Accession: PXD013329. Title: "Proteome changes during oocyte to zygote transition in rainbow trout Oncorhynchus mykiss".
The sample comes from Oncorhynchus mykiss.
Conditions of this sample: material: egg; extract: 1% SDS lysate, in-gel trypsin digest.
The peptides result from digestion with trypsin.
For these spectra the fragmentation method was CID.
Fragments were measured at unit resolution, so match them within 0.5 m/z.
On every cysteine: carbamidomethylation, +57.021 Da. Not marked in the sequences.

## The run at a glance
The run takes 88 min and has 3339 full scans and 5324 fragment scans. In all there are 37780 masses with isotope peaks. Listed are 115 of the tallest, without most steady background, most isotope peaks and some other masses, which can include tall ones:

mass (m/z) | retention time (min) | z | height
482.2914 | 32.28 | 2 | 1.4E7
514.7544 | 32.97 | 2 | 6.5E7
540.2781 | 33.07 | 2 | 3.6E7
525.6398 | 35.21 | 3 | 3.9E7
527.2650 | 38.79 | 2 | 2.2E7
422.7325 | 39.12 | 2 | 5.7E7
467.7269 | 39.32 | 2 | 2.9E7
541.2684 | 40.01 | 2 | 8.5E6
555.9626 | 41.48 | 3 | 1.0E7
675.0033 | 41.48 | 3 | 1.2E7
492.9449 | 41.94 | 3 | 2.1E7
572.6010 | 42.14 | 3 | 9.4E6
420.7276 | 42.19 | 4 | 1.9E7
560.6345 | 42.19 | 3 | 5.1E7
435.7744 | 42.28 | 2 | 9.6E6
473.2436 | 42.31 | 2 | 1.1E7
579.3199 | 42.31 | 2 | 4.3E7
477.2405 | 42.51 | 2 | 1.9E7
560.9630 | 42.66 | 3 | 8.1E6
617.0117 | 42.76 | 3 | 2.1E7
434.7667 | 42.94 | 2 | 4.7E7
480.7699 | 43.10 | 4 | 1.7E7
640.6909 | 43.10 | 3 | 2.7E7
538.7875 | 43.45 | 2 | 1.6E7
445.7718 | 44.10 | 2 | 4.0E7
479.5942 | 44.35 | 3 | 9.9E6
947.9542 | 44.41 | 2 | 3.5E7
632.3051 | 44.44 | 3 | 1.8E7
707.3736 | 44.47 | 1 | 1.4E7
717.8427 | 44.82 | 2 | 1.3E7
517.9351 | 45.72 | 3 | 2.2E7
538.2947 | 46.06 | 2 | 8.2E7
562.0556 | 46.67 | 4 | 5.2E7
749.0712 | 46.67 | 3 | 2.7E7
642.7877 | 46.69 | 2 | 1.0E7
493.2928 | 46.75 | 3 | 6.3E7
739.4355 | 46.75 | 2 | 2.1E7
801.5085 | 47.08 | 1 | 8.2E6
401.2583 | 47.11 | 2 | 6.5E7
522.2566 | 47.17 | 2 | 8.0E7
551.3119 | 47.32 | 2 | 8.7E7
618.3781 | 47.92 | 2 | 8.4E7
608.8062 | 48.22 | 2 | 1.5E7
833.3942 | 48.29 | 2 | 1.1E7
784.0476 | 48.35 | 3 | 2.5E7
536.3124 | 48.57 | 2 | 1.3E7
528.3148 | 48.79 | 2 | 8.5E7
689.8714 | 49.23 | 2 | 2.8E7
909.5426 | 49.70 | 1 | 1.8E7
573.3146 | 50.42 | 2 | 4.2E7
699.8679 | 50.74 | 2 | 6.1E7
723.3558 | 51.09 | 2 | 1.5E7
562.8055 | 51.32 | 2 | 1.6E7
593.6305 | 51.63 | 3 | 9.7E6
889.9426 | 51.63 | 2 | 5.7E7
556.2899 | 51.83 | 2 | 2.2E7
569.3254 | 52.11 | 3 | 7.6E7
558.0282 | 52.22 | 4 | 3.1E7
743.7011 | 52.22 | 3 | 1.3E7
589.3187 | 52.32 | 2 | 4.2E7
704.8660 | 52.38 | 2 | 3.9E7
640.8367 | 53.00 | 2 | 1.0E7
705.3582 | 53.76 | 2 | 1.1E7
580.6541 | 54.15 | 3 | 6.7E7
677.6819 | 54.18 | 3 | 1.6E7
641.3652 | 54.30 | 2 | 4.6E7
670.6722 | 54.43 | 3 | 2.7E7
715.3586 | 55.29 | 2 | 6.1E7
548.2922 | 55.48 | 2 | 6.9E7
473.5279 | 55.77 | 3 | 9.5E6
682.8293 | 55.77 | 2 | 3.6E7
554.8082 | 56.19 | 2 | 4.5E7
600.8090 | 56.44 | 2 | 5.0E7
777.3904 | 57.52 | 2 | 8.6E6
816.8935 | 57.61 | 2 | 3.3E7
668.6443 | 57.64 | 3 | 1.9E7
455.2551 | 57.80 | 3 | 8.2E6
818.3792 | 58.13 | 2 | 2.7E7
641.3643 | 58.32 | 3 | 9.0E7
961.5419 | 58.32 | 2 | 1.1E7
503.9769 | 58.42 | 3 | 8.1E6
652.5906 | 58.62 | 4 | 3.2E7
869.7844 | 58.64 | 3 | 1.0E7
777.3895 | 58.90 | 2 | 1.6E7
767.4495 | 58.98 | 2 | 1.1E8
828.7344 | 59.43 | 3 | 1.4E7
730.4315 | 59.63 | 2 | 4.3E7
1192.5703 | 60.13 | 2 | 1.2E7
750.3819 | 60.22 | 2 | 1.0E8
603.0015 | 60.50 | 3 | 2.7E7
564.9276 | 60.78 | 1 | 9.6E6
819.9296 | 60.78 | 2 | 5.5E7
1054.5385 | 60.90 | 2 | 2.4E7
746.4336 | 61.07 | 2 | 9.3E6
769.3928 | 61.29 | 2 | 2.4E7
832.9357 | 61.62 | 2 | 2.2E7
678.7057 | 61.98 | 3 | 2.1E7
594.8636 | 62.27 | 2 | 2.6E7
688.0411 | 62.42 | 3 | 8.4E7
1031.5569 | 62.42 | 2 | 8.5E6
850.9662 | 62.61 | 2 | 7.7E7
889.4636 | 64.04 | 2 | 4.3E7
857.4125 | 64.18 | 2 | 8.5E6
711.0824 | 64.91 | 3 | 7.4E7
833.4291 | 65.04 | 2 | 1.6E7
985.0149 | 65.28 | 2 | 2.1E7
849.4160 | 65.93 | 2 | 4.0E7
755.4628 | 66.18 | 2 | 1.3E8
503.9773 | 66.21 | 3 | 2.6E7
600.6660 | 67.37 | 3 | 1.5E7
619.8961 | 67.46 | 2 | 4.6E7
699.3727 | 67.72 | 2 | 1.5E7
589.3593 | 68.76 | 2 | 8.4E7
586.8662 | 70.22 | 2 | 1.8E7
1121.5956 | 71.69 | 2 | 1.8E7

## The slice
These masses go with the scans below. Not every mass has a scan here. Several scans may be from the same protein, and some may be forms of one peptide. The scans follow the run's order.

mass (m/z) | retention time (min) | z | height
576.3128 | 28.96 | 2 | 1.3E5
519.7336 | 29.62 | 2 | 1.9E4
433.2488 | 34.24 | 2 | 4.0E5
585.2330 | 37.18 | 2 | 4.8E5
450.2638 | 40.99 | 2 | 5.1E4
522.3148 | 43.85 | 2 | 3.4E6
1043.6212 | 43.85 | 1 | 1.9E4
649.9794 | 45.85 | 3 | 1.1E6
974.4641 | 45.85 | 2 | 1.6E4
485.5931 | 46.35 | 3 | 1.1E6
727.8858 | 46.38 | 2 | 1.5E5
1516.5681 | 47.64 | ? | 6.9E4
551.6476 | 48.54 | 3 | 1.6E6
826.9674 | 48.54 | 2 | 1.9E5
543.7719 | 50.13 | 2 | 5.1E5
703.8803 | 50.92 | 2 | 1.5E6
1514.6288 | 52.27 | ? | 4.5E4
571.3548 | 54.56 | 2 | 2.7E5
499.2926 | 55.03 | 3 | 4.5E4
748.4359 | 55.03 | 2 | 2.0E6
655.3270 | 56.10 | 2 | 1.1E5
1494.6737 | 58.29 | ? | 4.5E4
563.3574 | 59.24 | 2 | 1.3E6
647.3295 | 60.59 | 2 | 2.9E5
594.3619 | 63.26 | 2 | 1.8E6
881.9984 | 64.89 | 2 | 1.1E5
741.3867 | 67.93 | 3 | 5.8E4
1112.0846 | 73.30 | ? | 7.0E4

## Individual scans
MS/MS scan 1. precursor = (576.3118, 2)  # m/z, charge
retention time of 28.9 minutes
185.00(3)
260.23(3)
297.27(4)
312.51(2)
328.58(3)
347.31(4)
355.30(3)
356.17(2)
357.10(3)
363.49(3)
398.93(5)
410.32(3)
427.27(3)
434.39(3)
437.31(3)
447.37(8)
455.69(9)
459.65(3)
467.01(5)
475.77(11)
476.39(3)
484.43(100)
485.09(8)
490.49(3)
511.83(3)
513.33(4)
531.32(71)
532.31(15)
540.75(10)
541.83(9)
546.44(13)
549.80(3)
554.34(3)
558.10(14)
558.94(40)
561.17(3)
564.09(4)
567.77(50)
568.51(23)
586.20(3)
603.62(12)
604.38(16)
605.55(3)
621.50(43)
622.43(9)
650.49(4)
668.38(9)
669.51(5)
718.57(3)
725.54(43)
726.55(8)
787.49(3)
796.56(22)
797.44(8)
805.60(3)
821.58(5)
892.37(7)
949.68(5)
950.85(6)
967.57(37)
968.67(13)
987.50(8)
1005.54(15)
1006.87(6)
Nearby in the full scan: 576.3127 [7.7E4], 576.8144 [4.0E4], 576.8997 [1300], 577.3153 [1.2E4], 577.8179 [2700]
Call: AIGNAGHPSSIK
Confidence in the match: 99%
Protein: Vitellogenin 3, phosvitinless (vtg3, A0A8C7M1J7)
Peak annotations:
260.23,y2
347.31,y3
434.39,y4
531.32,y5
668.38,y6
725.54,y7
796.56,y8
455.69,y9^2
967.57,y10
540.75,y11^2
427.27,b5
621.50,b7
718.57,b8
805.60,b9
1005.54,b11
513.33,y5-H2O
650.49,y6-H2O
949.68,y10-H2O
410.32,b5-NH3
604.38,b7-NH3
787.49,b9-H2O
987.50,b11-H2O
484.43,b6 or y10^2
567.77,p-H2O^2
532.31,y5+i
605.55,b7-NH3+i
622.43,b7+i
726.55,y7+i
797.44,y8+i
968.67,y10+i

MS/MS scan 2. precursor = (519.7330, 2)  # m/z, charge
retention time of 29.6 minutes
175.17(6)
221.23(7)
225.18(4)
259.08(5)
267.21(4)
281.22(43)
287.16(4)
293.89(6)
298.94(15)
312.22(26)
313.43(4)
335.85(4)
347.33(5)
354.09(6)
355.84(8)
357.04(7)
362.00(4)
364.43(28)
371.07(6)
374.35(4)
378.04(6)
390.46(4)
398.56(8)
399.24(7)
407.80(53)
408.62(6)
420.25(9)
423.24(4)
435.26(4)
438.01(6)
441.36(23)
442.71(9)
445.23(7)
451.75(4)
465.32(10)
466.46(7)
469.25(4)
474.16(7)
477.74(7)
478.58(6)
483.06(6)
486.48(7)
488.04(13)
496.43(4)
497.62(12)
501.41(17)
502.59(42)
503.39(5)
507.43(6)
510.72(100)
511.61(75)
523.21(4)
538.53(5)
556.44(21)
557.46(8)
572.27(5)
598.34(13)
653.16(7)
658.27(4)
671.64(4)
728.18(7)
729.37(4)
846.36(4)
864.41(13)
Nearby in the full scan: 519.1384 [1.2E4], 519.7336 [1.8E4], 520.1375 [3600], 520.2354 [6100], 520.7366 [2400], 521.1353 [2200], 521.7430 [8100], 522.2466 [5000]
Call: (-17.03)-QLSGNDEHR
Confidence in the match: 55%
Lower-ranked matches: another sequence or form, probability 45%
Protein: Vitellogenin 3, phosvitinless (vtg3, A0A8C7M1J7), if the peptide is right
Peak annotations:
175.17,y1
441.36,y3
556.44,y4
364.43,y6^2
407.80,y7^2
225.18,b2
598.34,b6
864.41,b8
423.24,y3-H2O
465.32,b5-H2O
846.36,b8-H2O
312.22,y2 or b3
510.72,p-H2O^2
557.46,y4+i

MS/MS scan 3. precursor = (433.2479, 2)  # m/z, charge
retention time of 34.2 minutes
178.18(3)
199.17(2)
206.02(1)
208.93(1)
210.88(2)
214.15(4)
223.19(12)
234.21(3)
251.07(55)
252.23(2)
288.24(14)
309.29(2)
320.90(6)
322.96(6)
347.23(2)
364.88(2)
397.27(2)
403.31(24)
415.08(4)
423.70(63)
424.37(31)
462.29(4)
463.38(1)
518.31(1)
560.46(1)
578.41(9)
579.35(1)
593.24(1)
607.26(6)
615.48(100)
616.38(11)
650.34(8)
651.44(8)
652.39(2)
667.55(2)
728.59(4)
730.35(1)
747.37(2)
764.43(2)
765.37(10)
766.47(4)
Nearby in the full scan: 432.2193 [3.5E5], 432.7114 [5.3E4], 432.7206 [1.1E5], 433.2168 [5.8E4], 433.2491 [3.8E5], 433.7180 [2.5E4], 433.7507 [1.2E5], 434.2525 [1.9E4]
Call: HLPTEIR
Confidence in the match: 95%
Protein: Vitellogenin 3, phosvitinless (vtg3, A0A8C7M1J7)
Peak annotations:
288.24,y2
615.48,y5
728.59,y6
364.88,y6^2
251.07,b2
578.41,b5
234.21,b2-NH3
223.19,a2
424.37,p-H2O^2
579.35,b5+i
616.38,y5+i

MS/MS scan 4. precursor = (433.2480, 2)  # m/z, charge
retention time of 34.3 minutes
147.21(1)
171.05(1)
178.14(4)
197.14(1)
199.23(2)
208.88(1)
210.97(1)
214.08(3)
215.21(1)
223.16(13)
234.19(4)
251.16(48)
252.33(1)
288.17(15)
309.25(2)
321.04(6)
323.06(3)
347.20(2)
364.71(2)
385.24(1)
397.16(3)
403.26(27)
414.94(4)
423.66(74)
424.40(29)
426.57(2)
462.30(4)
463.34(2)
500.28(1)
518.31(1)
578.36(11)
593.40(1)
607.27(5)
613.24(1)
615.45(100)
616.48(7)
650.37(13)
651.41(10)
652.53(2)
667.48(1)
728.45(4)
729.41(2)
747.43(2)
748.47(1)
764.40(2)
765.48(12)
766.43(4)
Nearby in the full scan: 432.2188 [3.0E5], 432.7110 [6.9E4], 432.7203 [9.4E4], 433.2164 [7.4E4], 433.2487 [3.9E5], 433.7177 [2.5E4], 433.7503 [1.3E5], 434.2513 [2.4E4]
The same precursor as scan 3 and at about the same time. Recurring here: that scan's b2, b5, y2, y5 and y6.
Call: HLPTEIR
Confidence in the match: 95%
Protein: Vitellogenin 3, phosvitinless (vtg3, A0A8C7M1J7)
Peak annotations:
288.17,y2
615.45,y5
728.45,y6
251.16,b2
578.36,b5
234.19,b2-NH3
223.16,a2
424.40,p-H2O^2
616.48,y5+i
729.41,y6+i

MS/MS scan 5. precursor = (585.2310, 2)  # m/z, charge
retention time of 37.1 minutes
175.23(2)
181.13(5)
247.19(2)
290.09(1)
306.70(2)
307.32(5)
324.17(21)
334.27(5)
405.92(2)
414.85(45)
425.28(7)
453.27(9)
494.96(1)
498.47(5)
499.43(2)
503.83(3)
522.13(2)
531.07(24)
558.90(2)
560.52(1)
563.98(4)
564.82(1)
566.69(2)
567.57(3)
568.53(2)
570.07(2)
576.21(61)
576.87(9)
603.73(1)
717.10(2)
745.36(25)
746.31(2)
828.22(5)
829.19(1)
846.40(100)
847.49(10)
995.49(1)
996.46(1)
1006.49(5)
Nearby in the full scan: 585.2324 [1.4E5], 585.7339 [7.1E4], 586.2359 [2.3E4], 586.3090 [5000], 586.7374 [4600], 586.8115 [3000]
Call: YCTYEYDR
Confidence in the match: 99%
Protein: Vitellogenin 3, phosvitinless (vtg3, A0A8C7M1J7)
Peak annotations:
453.27,y3
745.36,y5
846.40,y6
1006.49,y7
503.83,y7^2
324.17,b2
425.28,b3
414.85,y6-H2O^2
576.21,p-H2O^2
746.31,y5+i
847.49,y6+i

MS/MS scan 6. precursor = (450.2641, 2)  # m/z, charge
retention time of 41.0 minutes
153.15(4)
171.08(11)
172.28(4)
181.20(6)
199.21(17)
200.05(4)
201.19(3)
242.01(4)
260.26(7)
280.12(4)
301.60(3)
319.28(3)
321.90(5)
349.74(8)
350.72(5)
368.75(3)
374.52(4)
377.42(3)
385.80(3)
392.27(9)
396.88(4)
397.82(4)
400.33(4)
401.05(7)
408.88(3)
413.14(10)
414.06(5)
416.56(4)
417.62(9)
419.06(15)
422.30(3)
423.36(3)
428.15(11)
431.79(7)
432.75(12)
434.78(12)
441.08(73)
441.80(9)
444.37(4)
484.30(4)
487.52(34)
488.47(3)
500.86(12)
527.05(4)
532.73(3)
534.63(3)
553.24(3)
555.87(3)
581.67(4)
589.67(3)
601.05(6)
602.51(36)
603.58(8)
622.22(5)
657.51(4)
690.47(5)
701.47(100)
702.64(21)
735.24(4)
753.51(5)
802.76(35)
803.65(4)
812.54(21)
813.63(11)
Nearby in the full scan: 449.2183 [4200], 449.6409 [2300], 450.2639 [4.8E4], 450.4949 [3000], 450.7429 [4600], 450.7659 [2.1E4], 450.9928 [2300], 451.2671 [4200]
Call: PTVDGGLIK
Confidence in the match: 99%
Protein: Vitellogenin 3, phosvitinless (vtg3, A0A8C7M1J7)
Peak annotations:
260.26,y2
487.52,y5
602.51,y6
701.47,y7
802.76,y8
199.21,b2
413.14,b4
753.51,b8
181.20,b2-H2O
171.08,a2
441.08,p-H2O^2
488.47,y5+i
603.58,y6+i
702.64,y7+i
803.65,y8+i

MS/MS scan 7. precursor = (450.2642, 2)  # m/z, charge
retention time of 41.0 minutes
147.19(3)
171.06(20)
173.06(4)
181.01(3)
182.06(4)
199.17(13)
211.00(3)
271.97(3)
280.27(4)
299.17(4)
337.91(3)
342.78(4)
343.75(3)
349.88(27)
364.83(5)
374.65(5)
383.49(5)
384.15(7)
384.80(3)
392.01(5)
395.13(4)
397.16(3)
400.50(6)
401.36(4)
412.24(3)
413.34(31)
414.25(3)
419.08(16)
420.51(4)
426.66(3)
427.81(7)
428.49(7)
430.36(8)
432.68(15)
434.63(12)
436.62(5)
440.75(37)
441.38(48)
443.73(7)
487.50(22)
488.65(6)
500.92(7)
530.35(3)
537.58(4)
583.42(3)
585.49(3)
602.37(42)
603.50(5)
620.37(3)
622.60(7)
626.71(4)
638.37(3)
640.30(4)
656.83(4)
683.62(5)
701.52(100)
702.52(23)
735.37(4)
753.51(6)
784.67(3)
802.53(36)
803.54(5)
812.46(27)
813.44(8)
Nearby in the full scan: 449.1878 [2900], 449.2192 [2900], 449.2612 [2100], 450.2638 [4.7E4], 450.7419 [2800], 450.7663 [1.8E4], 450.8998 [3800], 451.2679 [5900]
The same precursor as scan 6 and at about the same time. Shared peaks include scan 6's b2, b4, b8, y5, y6, y7 and y8.
Call: PTVDGGLIK
Confidence in the match: 99%
Protein: Vitellogenin 3, phosvitinless (vtg3, A0A8C7M1J7)
Peak annotations:
147.19,y1
430.36,y4
487.50,y5
602.37,y6
701.52,y7
802.53,y8
199.17,b2
413.34,b4
640.30,b7
753.51,b8
280.27,b3-H2O
171.06,a2
441.38,p-H2O^2
414.25,b4+i
488.65,y5+i
603.50,y6+i
702.52,y7+i
803.54,y8+i

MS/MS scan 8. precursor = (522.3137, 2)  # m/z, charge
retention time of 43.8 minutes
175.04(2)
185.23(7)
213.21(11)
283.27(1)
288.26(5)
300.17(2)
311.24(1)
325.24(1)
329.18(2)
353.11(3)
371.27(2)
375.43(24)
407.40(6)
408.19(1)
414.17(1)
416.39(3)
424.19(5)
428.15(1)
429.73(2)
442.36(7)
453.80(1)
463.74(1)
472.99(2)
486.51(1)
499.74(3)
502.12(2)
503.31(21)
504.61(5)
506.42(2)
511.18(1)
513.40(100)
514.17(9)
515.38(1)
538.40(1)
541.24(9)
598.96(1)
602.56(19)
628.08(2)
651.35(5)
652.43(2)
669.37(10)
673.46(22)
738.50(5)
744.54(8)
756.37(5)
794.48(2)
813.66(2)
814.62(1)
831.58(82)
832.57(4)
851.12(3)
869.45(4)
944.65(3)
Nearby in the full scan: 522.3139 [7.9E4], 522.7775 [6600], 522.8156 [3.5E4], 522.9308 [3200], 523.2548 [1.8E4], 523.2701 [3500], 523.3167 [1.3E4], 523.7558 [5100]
Call: VLSAAVQSLR
Confidence in the match: 99%
Protein: Vitellogenin 3, phosvitinless (vtg3, A0A8C7M1J7)
Peak annotations:
288.26,y2
375.43,y3
503.31,y4
602.56,y5
673.46,y6
744.54,y7
831.58,y8
416.39,y8^2
944.65,y9
213.21,b2
442.36,b5
541.24,b6
669.37,b7
756.37,b8
869.45,b9
407.40,y8-H2O^2
353.11,b4-H2O
424.19,b5-H2O
651.35,b7-H2O
738.50,b8-H2O
185.23,a2
513.40,p-H2O^2
832.57,y8+i

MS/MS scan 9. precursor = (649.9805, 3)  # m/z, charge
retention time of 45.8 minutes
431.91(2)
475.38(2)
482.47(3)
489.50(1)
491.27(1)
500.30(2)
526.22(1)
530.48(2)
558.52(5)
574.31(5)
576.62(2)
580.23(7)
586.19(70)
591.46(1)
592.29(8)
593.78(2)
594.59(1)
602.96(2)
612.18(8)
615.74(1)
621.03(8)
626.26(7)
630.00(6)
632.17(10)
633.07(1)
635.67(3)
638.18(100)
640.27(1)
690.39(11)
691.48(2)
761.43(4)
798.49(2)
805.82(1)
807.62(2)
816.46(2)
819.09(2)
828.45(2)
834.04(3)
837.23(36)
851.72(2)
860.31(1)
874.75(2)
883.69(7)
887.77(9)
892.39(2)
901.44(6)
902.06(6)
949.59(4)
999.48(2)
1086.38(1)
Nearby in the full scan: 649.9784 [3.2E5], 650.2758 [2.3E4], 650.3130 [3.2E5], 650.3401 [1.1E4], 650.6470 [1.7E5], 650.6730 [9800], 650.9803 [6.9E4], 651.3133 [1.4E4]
Call: SSTPDNHFLSTACNVAVK
Confidence in the match: 99%
Protein: Vitellogenin 3, phosvitinless (vtg3, A0A8C7M1J7)
Peak annotations:
530.48,y5
690.39,y6
761.43,y7
949.59,y9
837.23,y15^2
558.52,y15^3
887.77,y16^2
630.00,b12^2
901.44,b17^2
892.39,b17-H2O^2
574.31,a6
586.19,y16-H2O^3 or b11-NH3^2
621.03,b12-H2O^2 or y17^3
691.48,y6+i

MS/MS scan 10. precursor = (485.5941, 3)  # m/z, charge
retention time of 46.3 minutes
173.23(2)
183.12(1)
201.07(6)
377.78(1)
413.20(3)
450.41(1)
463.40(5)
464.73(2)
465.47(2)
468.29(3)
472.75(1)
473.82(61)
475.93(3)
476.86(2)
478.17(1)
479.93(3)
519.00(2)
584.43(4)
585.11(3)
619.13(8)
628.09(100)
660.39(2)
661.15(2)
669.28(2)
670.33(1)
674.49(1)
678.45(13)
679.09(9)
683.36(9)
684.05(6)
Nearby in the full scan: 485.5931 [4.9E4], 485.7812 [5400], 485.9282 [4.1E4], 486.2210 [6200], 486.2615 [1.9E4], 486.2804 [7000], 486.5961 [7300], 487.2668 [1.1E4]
Call: VTSLENHEVLWK
Confidence in the match: 85%
Lower-ranked matches: another sequence or form, probability 15%
Protein: Vitellogenin 3, phosvitinless (vtg3, A0A8C7M1J7)
Peak annotations:
463.40,y7^2
584.43,y9^2
628.09,y10^2
678.45,y11^2
201.07,b2
173.23,a2
479.93,p-H2O^3

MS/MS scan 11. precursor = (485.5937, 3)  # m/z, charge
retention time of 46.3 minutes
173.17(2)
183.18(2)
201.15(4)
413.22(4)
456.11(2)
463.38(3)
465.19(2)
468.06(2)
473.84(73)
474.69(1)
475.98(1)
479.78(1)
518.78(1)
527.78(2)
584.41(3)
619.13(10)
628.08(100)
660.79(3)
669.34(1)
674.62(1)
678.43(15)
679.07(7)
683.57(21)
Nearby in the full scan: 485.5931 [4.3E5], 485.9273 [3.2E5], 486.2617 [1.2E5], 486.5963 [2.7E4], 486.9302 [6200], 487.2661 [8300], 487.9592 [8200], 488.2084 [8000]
Same precursor as scan 10 and at about the same time. Recurring here: that scan's b2, y7^2, y9^2, y10^2 and y11^2.
Call: VTSLENHEVLWK
Confidence in the match: 99%
Protein: Vitellogenin 3, phosvitinless (vtg3, A0A8C7M1J7)
Peak annotations:
463.38,y7^2
584.41,y9^2
628.08,y10^2
678.43,y11^2
201.15,b2
173.17,a2
619.13,y10-H2O^2 or y10-NH3^2

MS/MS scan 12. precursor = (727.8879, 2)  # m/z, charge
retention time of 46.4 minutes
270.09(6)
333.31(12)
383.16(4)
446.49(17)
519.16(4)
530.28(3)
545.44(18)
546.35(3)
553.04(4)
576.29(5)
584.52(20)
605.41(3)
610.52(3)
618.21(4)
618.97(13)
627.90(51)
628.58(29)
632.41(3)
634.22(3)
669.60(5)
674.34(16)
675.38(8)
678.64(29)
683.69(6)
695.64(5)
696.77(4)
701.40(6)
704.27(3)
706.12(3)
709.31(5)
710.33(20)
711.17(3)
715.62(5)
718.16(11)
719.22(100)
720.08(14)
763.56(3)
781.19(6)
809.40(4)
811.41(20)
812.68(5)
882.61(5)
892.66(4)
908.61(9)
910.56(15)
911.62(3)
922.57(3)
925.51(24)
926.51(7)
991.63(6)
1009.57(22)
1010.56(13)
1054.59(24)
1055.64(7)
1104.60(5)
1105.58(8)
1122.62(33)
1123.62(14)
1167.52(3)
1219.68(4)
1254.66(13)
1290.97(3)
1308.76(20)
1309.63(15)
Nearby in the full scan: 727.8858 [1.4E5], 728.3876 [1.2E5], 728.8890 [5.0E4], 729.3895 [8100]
Same neutral mass as scan 10, at another charge and at about the same time. Shared peaks include that scan's y9^2, y10^2 and y11^2.
Call: VTSLENHEVLWK
Confidence in the match: 99%
Protein: Vitellogenin 3, phosvitinless (vtg3, A0A8C7M1J7)
Peak annotations:
333.31,y2
446.49,y3
545.44,y4
674.34,y5
811.41,y6
925.51,y7
1054.59,y8
584.52,y9^2
1254.66,y10
627.90,y10^2
678.64,y11^2
530.28,b5
910.56,b8
1009.57,b9
1122.62,b10
1308.76,b11
908.61,y7-NH3
618.97,y10-H2O^2
763.56,b7-H2O
991.63,b9-H2O
1104.60,b10-H2O
1105.58,b10-NH3
719.22,p-H2O^2
546.35,y4+i
675.38,y5+i
911.62,b8+i
926.51,y7+i
1010.56,b9+i
1055.64,y8+i
1123.62,b10+i
1309.63,b11+i

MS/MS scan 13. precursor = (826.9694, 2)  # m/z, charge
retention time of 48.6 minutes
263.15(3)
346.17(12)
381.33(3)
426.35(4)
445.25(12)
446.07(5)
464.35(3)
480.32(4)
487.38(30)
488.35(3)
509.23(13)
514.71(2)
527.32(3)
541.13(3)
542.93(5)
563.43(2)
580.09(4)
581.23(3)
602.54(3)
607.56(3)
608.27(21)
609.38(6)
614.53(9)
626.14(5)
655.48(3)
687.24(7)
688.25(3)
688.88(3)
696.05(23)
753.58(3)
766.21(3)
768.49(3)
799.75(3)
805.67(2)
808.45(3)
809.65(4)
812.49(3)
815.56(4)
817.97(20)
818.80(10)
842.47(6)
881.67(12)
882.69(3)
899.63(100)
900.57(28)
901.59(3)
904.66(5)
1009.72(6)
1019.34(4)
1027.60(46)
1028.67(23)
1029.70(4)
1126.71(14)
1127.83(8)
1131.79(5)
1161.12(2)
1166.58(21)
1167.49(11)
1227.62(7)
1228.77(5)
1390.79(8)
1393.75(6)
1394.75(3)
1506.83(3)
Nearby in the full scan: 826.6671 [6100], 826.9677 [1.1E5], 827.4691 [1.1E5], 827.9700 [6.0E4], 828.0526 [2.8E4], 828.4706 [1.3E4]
Relative to scan 7, this peptide measures about 753.41 Da heavier. Recurring here: scan 7's y5. Shifted by that mass: that scan's b4 to 1166.58 (b10 here), b7 to 1393.75 (b13 here), b8 to 1506.83 (b14 here).
Call: YVYTVKPTVDGGLIK
Confidence in the match: 99%
Protein: Vitellogenin 3, phosvitinless (vtg3, A0A8C7M1J7)
Peak annotations:
487.38,y5
899.63,y9
1027.60,y10
1126.71,y11
614.53,y12^2
1390.79,y13
696.05,y13^2
263.15,b2
527.32,b4
1166.58,b10
1393.75,b13
1506.83,b14
1009.72,y10-H2O
509.23,b4-H2O
608.27,b5-H2O
817.97,p-H2O^2
488.35,y5+i
609.38,b5-H2O+i
900.57,y9+i
1028.67,y10+i
1127.83,y11+i
1167.49,b10+i
1394.75,b13+i

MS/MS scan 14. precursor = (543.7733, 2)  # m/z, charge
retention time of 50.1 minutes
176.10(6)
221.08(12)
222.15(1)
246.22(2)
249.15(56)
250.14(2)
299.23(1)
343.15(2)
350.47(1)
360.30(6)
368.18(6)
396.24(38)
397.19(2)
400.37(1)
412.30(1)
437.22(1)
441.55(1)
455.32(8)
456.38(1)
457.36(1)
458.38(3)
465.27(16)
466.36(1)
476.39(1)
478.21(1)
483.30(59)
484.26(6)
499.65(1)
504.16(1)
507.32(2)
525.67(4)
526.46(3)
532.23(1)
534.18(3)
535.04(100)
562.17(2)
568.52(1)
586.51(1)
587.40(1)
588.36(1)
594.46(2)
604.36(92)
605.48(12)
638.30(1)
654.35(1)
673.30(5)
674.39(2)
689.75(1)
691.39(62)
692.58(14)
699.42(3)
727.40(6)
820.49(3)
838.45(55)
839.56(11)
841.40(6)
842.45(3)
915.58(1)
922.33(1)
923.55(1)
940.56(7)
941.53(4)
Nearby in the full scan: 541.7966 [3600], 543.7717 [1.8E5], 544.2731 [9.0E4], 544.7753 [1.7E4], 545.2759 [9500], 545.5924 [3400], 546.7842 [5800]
Call: (-17.03)-QHFSPFNVK
Confidence in the match: 99%
Protein: Vitellogenin 3, phosvitinless (vtg3, A0A8C7M1J7)
Peak annotations:
360.30,y3
604.36,y5
691.39,y6
838.45,y7
249.15,b2
396.24,b3
483.30,b4
727.40,b6
841.40,b7
940.56,b8
820.49,y7-H2O
465.27,b4-H2O
221.08,a2
368.18,a3
455.32,a4
699.42,a6
535.04,p-H2O^2
397.19,b3+i
466.36,b4-H2O+i
484.26,b4+i
605.48,y5+i
692.58,y6+i
839.56,y7+i
842.45,b7+i
941.53,b8+i

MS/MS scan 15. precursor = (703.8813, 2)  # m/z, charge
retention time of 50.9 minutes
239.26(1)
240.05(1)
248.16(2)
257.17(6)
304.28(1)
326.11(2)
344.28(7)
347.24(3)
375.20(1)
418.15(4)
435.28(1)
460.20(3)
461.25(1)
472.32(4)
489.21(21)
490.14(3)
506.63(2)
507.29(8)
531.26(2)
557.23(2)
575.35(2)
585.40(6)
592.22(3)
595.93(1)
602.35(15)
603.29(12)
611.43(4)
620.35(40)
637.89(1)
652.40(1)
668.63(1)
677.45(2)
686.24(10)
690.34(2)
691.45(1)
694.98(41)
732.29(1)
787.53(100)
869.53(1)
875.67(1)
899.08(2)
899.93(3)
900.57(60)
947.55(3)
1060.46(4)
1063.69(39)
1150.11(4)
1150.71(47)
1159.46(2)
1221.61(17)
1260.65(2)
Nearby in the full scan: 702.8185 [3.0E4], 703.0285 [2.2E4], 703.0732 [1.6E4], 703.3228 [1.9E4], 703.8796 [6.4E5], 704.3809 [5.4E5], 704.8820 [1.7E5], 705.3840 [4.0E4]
Call: NAASYIPTEIVTK
Confidence in the match: 99%
Protein: Vitellogenin 3, phosvitinless (vtg3, A0A8C7M1J7)
Peak annotations:
248.16,y2
347.24,y3
787.53,y7
900.57,y8
1063.69,y9
1150.71,y10
1221.61,y11
611.43,y11^2
257.17,b3
344.28,b4
507.29,b5
620.35,b6
947.55,b9
1060.46,b10
1260.65,b12
326.11,b4-H2O
489.21,b5-H2O
602.35,b6-H2O
694.98,p-H2O^2

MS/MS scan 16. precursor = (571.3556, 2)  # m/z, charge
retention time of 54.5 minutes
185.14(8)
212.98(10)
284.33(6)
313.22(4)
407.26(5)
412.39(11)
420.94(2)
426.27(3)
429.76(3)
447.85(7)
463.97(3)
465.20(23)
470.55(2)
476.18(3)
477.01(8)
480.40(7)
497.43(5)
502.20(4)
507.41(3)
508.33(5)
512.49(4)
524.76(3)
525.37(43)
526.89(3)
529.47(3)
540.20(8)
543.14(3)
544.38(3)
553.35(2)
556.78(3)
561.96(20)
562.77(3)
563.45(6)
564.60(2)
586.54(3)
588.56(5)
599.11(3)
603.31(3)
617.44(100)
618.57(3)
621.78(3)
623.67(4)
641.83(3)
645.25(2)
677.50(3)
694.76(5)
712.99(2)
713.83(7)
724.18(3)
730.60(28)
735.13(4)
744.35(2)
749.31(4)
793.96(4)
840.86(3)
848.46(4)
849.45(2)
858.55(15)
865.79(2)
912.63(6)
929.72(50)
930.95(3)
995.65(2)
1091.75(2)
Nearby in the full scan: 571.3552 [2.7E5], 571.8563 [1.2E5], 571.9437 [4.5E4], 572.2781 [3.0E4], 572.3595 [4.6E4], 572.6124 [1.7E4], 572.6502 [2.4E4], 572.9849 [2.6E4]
Call: VLAQIPILM(+15.99)K
Confidence in the match: 99%
Protein: Vitellogenin 3, phosvitinless (vtg3, A0A8C7M1J7)
Peak annotations:
407.26,y3
617.44,y5
730.60,y6
858.55,y7
929.72,y8
465.20,y8^2
212.98,b2
284.33,b3
412.39,b4
525.37,b5
995.65,b9
912.63,y8-NH3
507.41,b5-H2O
508.33,b5-NH3
185.14,a2
561.96,p-H2O^2
618.57,y5+i

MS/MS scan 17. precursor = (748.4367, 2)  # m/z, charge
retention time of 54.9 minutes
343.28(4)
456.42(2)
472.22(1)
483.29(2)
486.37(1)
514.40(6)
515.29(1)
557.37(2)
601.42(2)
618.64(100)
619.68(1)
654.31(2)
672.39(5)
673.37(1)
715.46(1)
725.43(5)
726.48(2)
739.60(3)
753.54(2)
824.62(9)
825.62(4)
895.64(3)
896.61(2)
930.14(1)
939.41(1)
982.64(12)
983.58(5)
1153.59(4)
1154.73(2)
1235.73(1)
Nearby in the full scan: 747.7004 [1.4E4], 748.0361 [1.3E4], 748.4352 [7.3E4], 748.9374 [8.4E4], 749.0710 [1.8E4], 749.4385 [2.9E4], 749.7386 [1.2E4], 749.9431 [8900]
Call: FLPGVSAAPVTLPAR
Confidence in the match: 99%
Protein: Vitellogenin 3, phosvitinless (vtg3, A0A8C7M1J7)
Peak annotations:
343.28,y3
557.37,y5
824.62,y8
895.64,y9
982.64,y10
618.64,y13^2
514.40,b5
601.42,b6
672.39,b7
1153.59,b12
725.43,b8-H2O
739.60,p-H2O^2
515.29,b5+i
673.37,b7+i
825.62,y8+i
896.61,y9+i
983.58,y10+i
1154.73,b12+i

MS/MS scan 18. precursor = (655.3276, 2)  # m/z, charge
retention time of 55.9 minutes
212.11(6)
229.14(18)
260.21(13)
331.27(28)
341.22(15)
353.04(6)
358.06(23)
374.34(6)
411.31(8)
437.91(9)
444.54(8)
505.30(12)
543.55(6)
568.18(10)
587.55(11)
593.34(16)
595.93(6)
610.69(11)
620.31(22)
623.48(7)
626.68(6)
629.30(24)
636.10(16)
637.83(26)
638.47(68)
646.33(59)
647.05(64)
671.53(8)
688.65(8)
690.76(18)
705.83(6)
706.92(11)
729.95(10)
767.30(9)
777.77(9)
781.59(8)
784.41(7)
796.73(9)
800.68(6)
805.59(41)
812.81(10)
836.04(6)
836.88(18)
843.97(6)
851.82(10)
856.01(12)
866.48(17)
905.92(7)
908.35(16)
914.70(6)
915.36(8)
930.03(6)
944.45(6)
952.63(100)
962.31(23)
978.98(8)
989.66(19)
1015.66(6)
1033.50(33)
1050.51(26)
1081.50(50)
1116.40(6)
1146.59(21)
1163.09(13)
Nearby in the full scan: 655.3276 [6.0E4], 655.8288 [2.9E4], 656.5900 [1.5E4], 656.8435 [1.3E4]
Call: NNEFDM(+15.99)VLALK
Confidence in the match: 99%
Protein: Vitellogenin 3, phosvitinless (vtg3, A0A8C7M1J7)
Peak annotations:
260.21,y2
331.27,y3
444.54,y4
543.55,y5
805.59,y7
952.63,y8
1081.50,y9
229.14,b2
358.06,b3
505.30,b4
620.31,b5
767.30,b6
866.48,b7
1050.51,b9
212.11,b2-NH3
341.22,b3-NH3
962.31,b8-NH3
1033.50,b9-NH3
1146.59,b10-NH3
646.33,p-H2O^2

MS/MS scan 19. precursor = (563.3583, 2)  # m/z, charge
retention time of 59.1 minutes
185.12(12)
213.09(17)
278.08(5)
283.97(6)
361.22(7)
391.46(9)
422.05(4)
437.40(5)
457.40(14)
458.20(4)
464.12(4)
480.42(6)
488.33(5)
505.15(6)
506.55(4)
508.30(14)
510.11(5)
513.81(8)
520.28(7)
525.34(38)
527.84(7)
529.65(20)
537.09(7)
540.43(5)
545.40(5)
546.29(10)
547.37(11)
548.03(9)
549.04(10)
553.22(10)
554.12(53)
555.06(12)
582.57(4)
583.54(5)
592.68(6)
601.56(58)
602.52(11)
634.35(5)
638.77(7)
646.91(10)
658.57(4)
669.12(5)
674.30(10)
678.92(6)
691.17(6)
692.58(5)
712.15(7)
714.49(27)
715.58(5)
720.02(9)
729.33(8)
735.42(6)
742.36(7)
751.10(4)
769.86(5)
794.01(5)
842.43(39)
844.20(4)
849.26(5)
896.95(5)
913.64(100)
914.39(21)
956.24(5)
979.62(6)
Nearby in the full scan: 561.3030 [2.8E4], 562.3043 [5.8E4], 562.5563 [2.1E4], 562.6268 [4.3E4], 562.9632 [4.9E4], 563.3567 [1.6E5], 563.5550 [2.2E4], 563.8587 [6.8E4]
Relative to scan 16, the neutral mass is about 15.99 Da lighter. Shared peaks include scan 16's b2 and b5. Shifted by that mass: scan 16's b9 to 979.62, y3 to 391.46, y5 to 601.56, y6 to 714.49, y7 to 842.43.
Call: VLAQIPILMK
Confidence in the match: 99%
Protein: Vitellogenin 3, phosvitinless (vtg3, A0A8C7M1J7)
Peak annotations:
278.08,y2
391.46,y3
601.56,y5
714.49,y6
842.43,y7
913.64,y8
457.40,y8^2
213.09,b2
525.34,b5
735.42,b7
979.62,b9
508.30,b5-NH3
185.12,a2
554.12,p-H2O^2
602.52,y5+i
715.58,y6+i

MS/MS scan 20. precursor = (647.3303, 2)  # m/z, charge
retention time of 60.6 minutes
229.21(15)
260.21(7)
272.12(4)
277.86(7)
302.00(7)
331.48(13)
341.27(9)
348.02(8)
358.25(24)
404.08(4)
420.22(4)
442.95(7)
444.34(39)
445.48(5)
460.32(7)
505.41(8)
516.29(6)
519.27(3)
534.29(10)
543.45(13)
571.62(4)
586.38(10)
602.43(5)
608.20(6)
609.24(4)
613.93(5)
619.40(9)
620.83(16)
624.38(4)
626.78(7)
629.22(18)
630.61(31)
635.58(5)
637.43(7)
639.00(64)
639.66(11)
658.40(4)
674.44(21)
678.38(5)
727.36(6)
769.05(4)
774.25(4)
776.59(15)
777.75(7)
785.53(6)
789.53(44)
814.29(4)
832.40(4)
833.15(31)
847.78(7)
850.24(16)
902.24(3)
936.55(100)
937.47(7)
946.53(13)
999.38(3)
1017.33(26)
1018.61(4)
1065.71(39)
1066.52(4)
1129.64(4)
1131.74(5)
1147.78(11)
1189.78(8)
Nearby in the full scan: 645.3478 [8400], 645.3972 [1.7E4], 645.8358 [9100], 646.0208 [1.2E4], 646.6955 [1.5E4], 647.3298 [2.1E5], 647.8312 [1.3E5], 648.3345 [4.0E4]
Against scan 18, the neutral mass is about 15.99 Da lighter. Recurring here: that scan's b2, b3, b4, y2, y3, y4 and y5. Moved by the same mass: scan 18's y7 to 789.53, y8 to 936.55, y9 to 1065.71.
Call: NNEFDMVLALK
Confidence in the match: 99%
Protein: Vitellogenin 3, phosvitinless (vtg3, A0A8C7M1J7)
Peak annotations:
260.21,y2
331.48,y3
444.34,y4
543.45,y5
674.44,y6
789.53,y7
936.55,y8
1065.71,y9
229.21,b2
358.25,b3
505.41,b4
341.27,b3-NH3
602.43,b5-H2O
832.40,b7-H2O
946.53,b8-NH3
1129.64,b10-H2O
445.48,y4+i
937.47,y8+i
1066.52,y9+i

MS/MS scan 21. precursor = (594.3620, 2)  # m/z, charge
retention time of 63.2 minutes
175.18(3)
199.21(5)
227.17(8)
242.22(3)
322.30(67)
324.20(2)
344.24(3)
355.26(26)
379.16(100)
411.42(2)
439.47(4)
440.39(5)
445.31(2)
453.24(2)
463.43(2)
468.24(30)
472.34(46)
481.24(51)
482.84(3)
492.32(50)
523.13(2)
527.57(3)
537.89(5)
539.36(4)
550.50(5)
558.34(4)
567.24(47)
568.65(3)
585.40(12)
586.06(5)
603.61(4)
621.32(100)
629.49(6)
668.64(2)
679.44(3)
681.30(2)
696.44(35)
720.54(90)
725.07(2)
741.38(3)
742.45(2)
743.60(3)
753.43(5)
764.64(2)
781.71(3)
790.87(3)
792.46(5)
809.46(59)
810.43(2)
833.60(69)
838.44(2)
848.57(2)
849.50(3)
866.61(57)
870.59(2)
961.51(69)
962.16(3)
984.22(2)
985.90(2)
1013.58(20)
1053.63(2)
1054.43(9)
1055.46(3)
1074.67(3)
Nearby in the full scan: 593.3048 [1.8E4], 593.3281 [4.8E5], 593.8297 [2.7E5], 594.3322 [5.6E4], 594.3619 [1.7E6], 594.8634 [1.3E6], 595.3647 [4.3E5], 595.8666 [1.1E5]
Call: ILQLVELGFR
Confidence in the match: 99%
Protein: Vitellogenin 3, phosvitinless (vtg3, A0A8C7M1J7)
Peak annotations:
175.18,y1
322.30,y2
379.16,y3
492.32,y4
621.32,y5
720.54,y6
833.60,y7
961.51,y8
481.24,y8^2
1074.67,y9
537.89,y9^2
227.17,b2
355.26,b3
468.24,b4
567.24,b5
696.44,b6
809.46,b7
866.61,b8
1013.58,b9
550.50,b5-NH3
679.44,b6-NH3
792.46,b7-NH3
848.57,b8-H2O
849.50,b8-NH3
199.21,a2
440.39,a4
539.36,a5
585.40,p-H2O^2
810.43,b7+i

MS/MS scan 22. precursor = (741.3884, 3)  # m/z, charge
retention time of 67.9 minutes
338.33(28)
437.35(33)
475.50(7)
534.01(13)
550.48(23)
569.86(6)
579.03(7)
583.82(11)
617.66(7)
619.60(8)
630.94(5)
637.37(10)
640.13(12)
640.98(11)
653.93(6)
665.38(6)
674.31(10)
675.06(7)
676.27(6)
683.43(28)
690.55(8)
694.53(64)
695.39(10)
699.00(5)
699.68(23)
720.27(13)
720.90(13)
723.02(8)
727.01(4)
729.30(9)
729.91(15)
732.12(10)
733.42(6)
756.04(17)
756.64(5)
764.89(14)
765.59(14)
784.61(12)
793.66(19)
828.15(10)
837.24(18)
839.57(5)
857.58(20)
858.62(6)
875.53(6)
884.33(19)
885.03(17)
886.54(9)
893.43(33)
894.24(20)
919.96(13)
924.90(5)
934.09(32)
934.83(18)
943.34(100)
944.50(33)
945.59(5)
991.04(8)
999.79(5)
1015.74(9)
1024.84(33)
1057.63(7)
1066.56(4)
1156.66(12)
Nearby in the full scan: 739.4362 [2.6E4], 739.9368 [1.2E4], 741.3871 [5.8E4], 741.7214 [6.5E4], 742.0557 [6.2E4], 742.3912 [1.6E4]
Call: SHPMLWNTVVLSYGSLVYR
Confidence in the match: 99%
Protein: Vitellogenin 3, phosvitinless (vtg3, A0A8C7M1J7)
Peak annotations:
338.33,y2
437.35,y3
550.48,y4
637.37,y5
694.53,y6
857.58,y7
1057.63,y9
1156.66,y10
579.03,y10^2
999.79,y17^2
1066.56,b9
534.01,b9^2
640.13,b11^2
683.43,b12^2
764.89,b13^2
793.66,b14^2
837.24,b15^2
893.43,b16^2
943.34,b17^2
1024.84,b18^2
839.57,y7-H2O
727.01,y13-H2O^2
630.94,b11-H2O^2
756.04,b13-H2O^2
784.61,b14-H2O^2
828.15,b15-H2O^2
934.09,b17-H2O^2
1015.74,b18-H2O^2
695.39,y6+i
858.62,y7+i

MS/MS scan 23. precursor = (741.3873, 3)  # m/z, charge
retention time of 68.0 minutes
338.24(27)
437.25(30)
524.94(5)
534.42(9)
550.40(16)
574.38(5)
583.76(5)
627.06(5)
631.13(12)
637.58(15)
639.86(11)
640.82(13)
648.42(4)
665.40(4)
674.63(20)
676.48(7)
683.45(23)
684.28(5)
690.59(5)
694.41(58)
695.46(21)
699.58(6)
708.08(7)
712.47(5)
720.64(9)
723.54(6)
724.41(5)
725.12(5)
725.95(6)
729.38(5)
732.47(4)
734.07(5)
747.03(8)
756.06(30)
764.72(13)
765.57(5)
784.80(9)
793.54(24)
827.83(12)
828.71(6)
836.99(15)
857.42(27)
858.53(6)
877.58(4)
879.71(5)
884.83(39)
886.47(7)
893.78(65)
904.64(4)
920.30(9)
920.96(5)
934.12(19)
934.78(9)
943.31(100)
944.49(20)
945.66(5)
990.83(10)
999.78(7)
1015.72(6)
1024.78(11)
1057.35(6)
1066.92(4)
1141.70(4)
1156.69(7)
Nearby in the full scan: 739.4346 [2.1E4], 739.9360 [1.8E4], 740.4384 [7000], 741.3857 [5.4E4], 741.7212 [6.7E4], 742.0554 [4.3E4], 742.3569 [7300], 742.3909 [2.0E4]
Same precursor as scan 22 and at about the same time. The peaks in common include that scan's b18^2, y2, y3, y4, y6, y7, y10 and y17^2.
Call: SHPMLWNTVVLSYGSLVYR
Confidence in the match: 99%
Protein: Vitellogenin 3, phosvitinless (vtg3, A0A8C7M1J7)
Peak annotations:
338.24,y2
437.25,y3
550.40,y4
694.41,y6
857.42,y7
944.49,y8
1156.69,y10
999.78,y17^2
639.86,b11^2
683.45,b12^2
764.72,b13^2
793.54,b14^2
836.99,b15^2
893.78,b16^2
943.31,b17^2
1024.78,b18^2
676.48,y6-H2O
756.06,b13-H2O^2
934.12,b17-H2O^2
695.46,y6+i
858.53,y7+i
945.66,y8+i

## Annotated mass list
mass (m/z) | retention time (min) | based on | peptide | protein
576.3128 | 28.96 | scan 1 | AIGNAGHPSSIK | vtg3
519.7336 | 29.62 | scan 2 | (-17.03)-QLSGNDEHR (uncertain) | vtg3, if the peptide is right
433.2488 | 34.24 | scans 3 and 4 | HLPTEIR | vtg3
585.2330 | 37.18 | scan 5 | YCTYEYDR | vtg3
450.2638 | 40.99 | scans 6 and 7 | PTVDGGLIK | vtg3
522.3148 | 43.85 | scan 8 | VLSAAVQSLR | vtg3
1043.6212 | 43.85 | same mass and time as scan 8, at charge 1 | VLSAAVQSLR | vtg3
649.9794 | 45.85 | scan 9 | SSTPDNHFLSTACNVAVK | vtg3
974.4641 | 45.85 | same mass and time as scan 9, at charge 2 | SSTPDNHFLSTACNVAVK | vtg3
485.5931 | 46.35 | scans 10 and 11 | VTSLENHEVLWK | vtg3
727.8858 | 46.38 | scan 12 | VTSLENHEVLWK | vtg3
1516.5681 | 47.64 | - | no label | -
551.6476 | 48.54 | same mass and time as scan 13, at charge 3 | YVYTVKPTVDGGLIK | vtg3
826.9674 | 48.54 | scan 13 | YVYTVKPTVDGGLIK | vtg3
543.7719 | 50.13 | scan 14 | (-17.03)-QHFSPFNVK | vtg3
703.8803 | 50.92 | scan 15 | NAASYIPTEIVTK | vtg3
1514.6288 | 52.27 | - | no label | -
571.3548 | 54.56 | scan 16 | VLAQIPILM(+15.99)K | vtg3
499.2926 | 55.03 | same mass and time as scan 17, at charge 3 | FLPGVSAAPVTLPAR | vtg3
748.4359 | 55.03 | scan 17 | FLPGVSAAPVTLPAR | vtg3
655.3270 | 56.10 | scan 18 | NNEFDM(+15.99)VLALK | vtg3
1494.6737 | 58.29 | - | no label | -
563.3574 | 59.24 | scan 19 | VLAQIPILMK | vtg3
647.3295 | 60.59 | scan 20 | NNEFDMVLALK | vtg3
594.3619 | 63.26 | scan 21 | ILQLVELGFR | vtg3
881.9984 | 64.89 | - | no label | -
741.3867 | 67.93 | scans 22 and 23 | SHPMLWNTVVLSYGSLVYR | vtg3
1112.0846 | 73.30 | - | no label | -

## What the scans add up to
- Scans 1, 3, 4, 5, 6, 7, 8, 9, 10, 11, 12, 13, 14, 15, 16, 17, 18, 19, 20, 21, 22 and 23: 15 peptides of Vitellogenin 3, phosvitinless (vtg3, A0A8C7M1J7). These scans cover residues 220-234, 242-250, 292-301, 342-353, 427-453, 474-496, 501-525, 547-553, 599-616, 655-667 and 676-685 of its 1281 residues. Scan 2 may belong here too.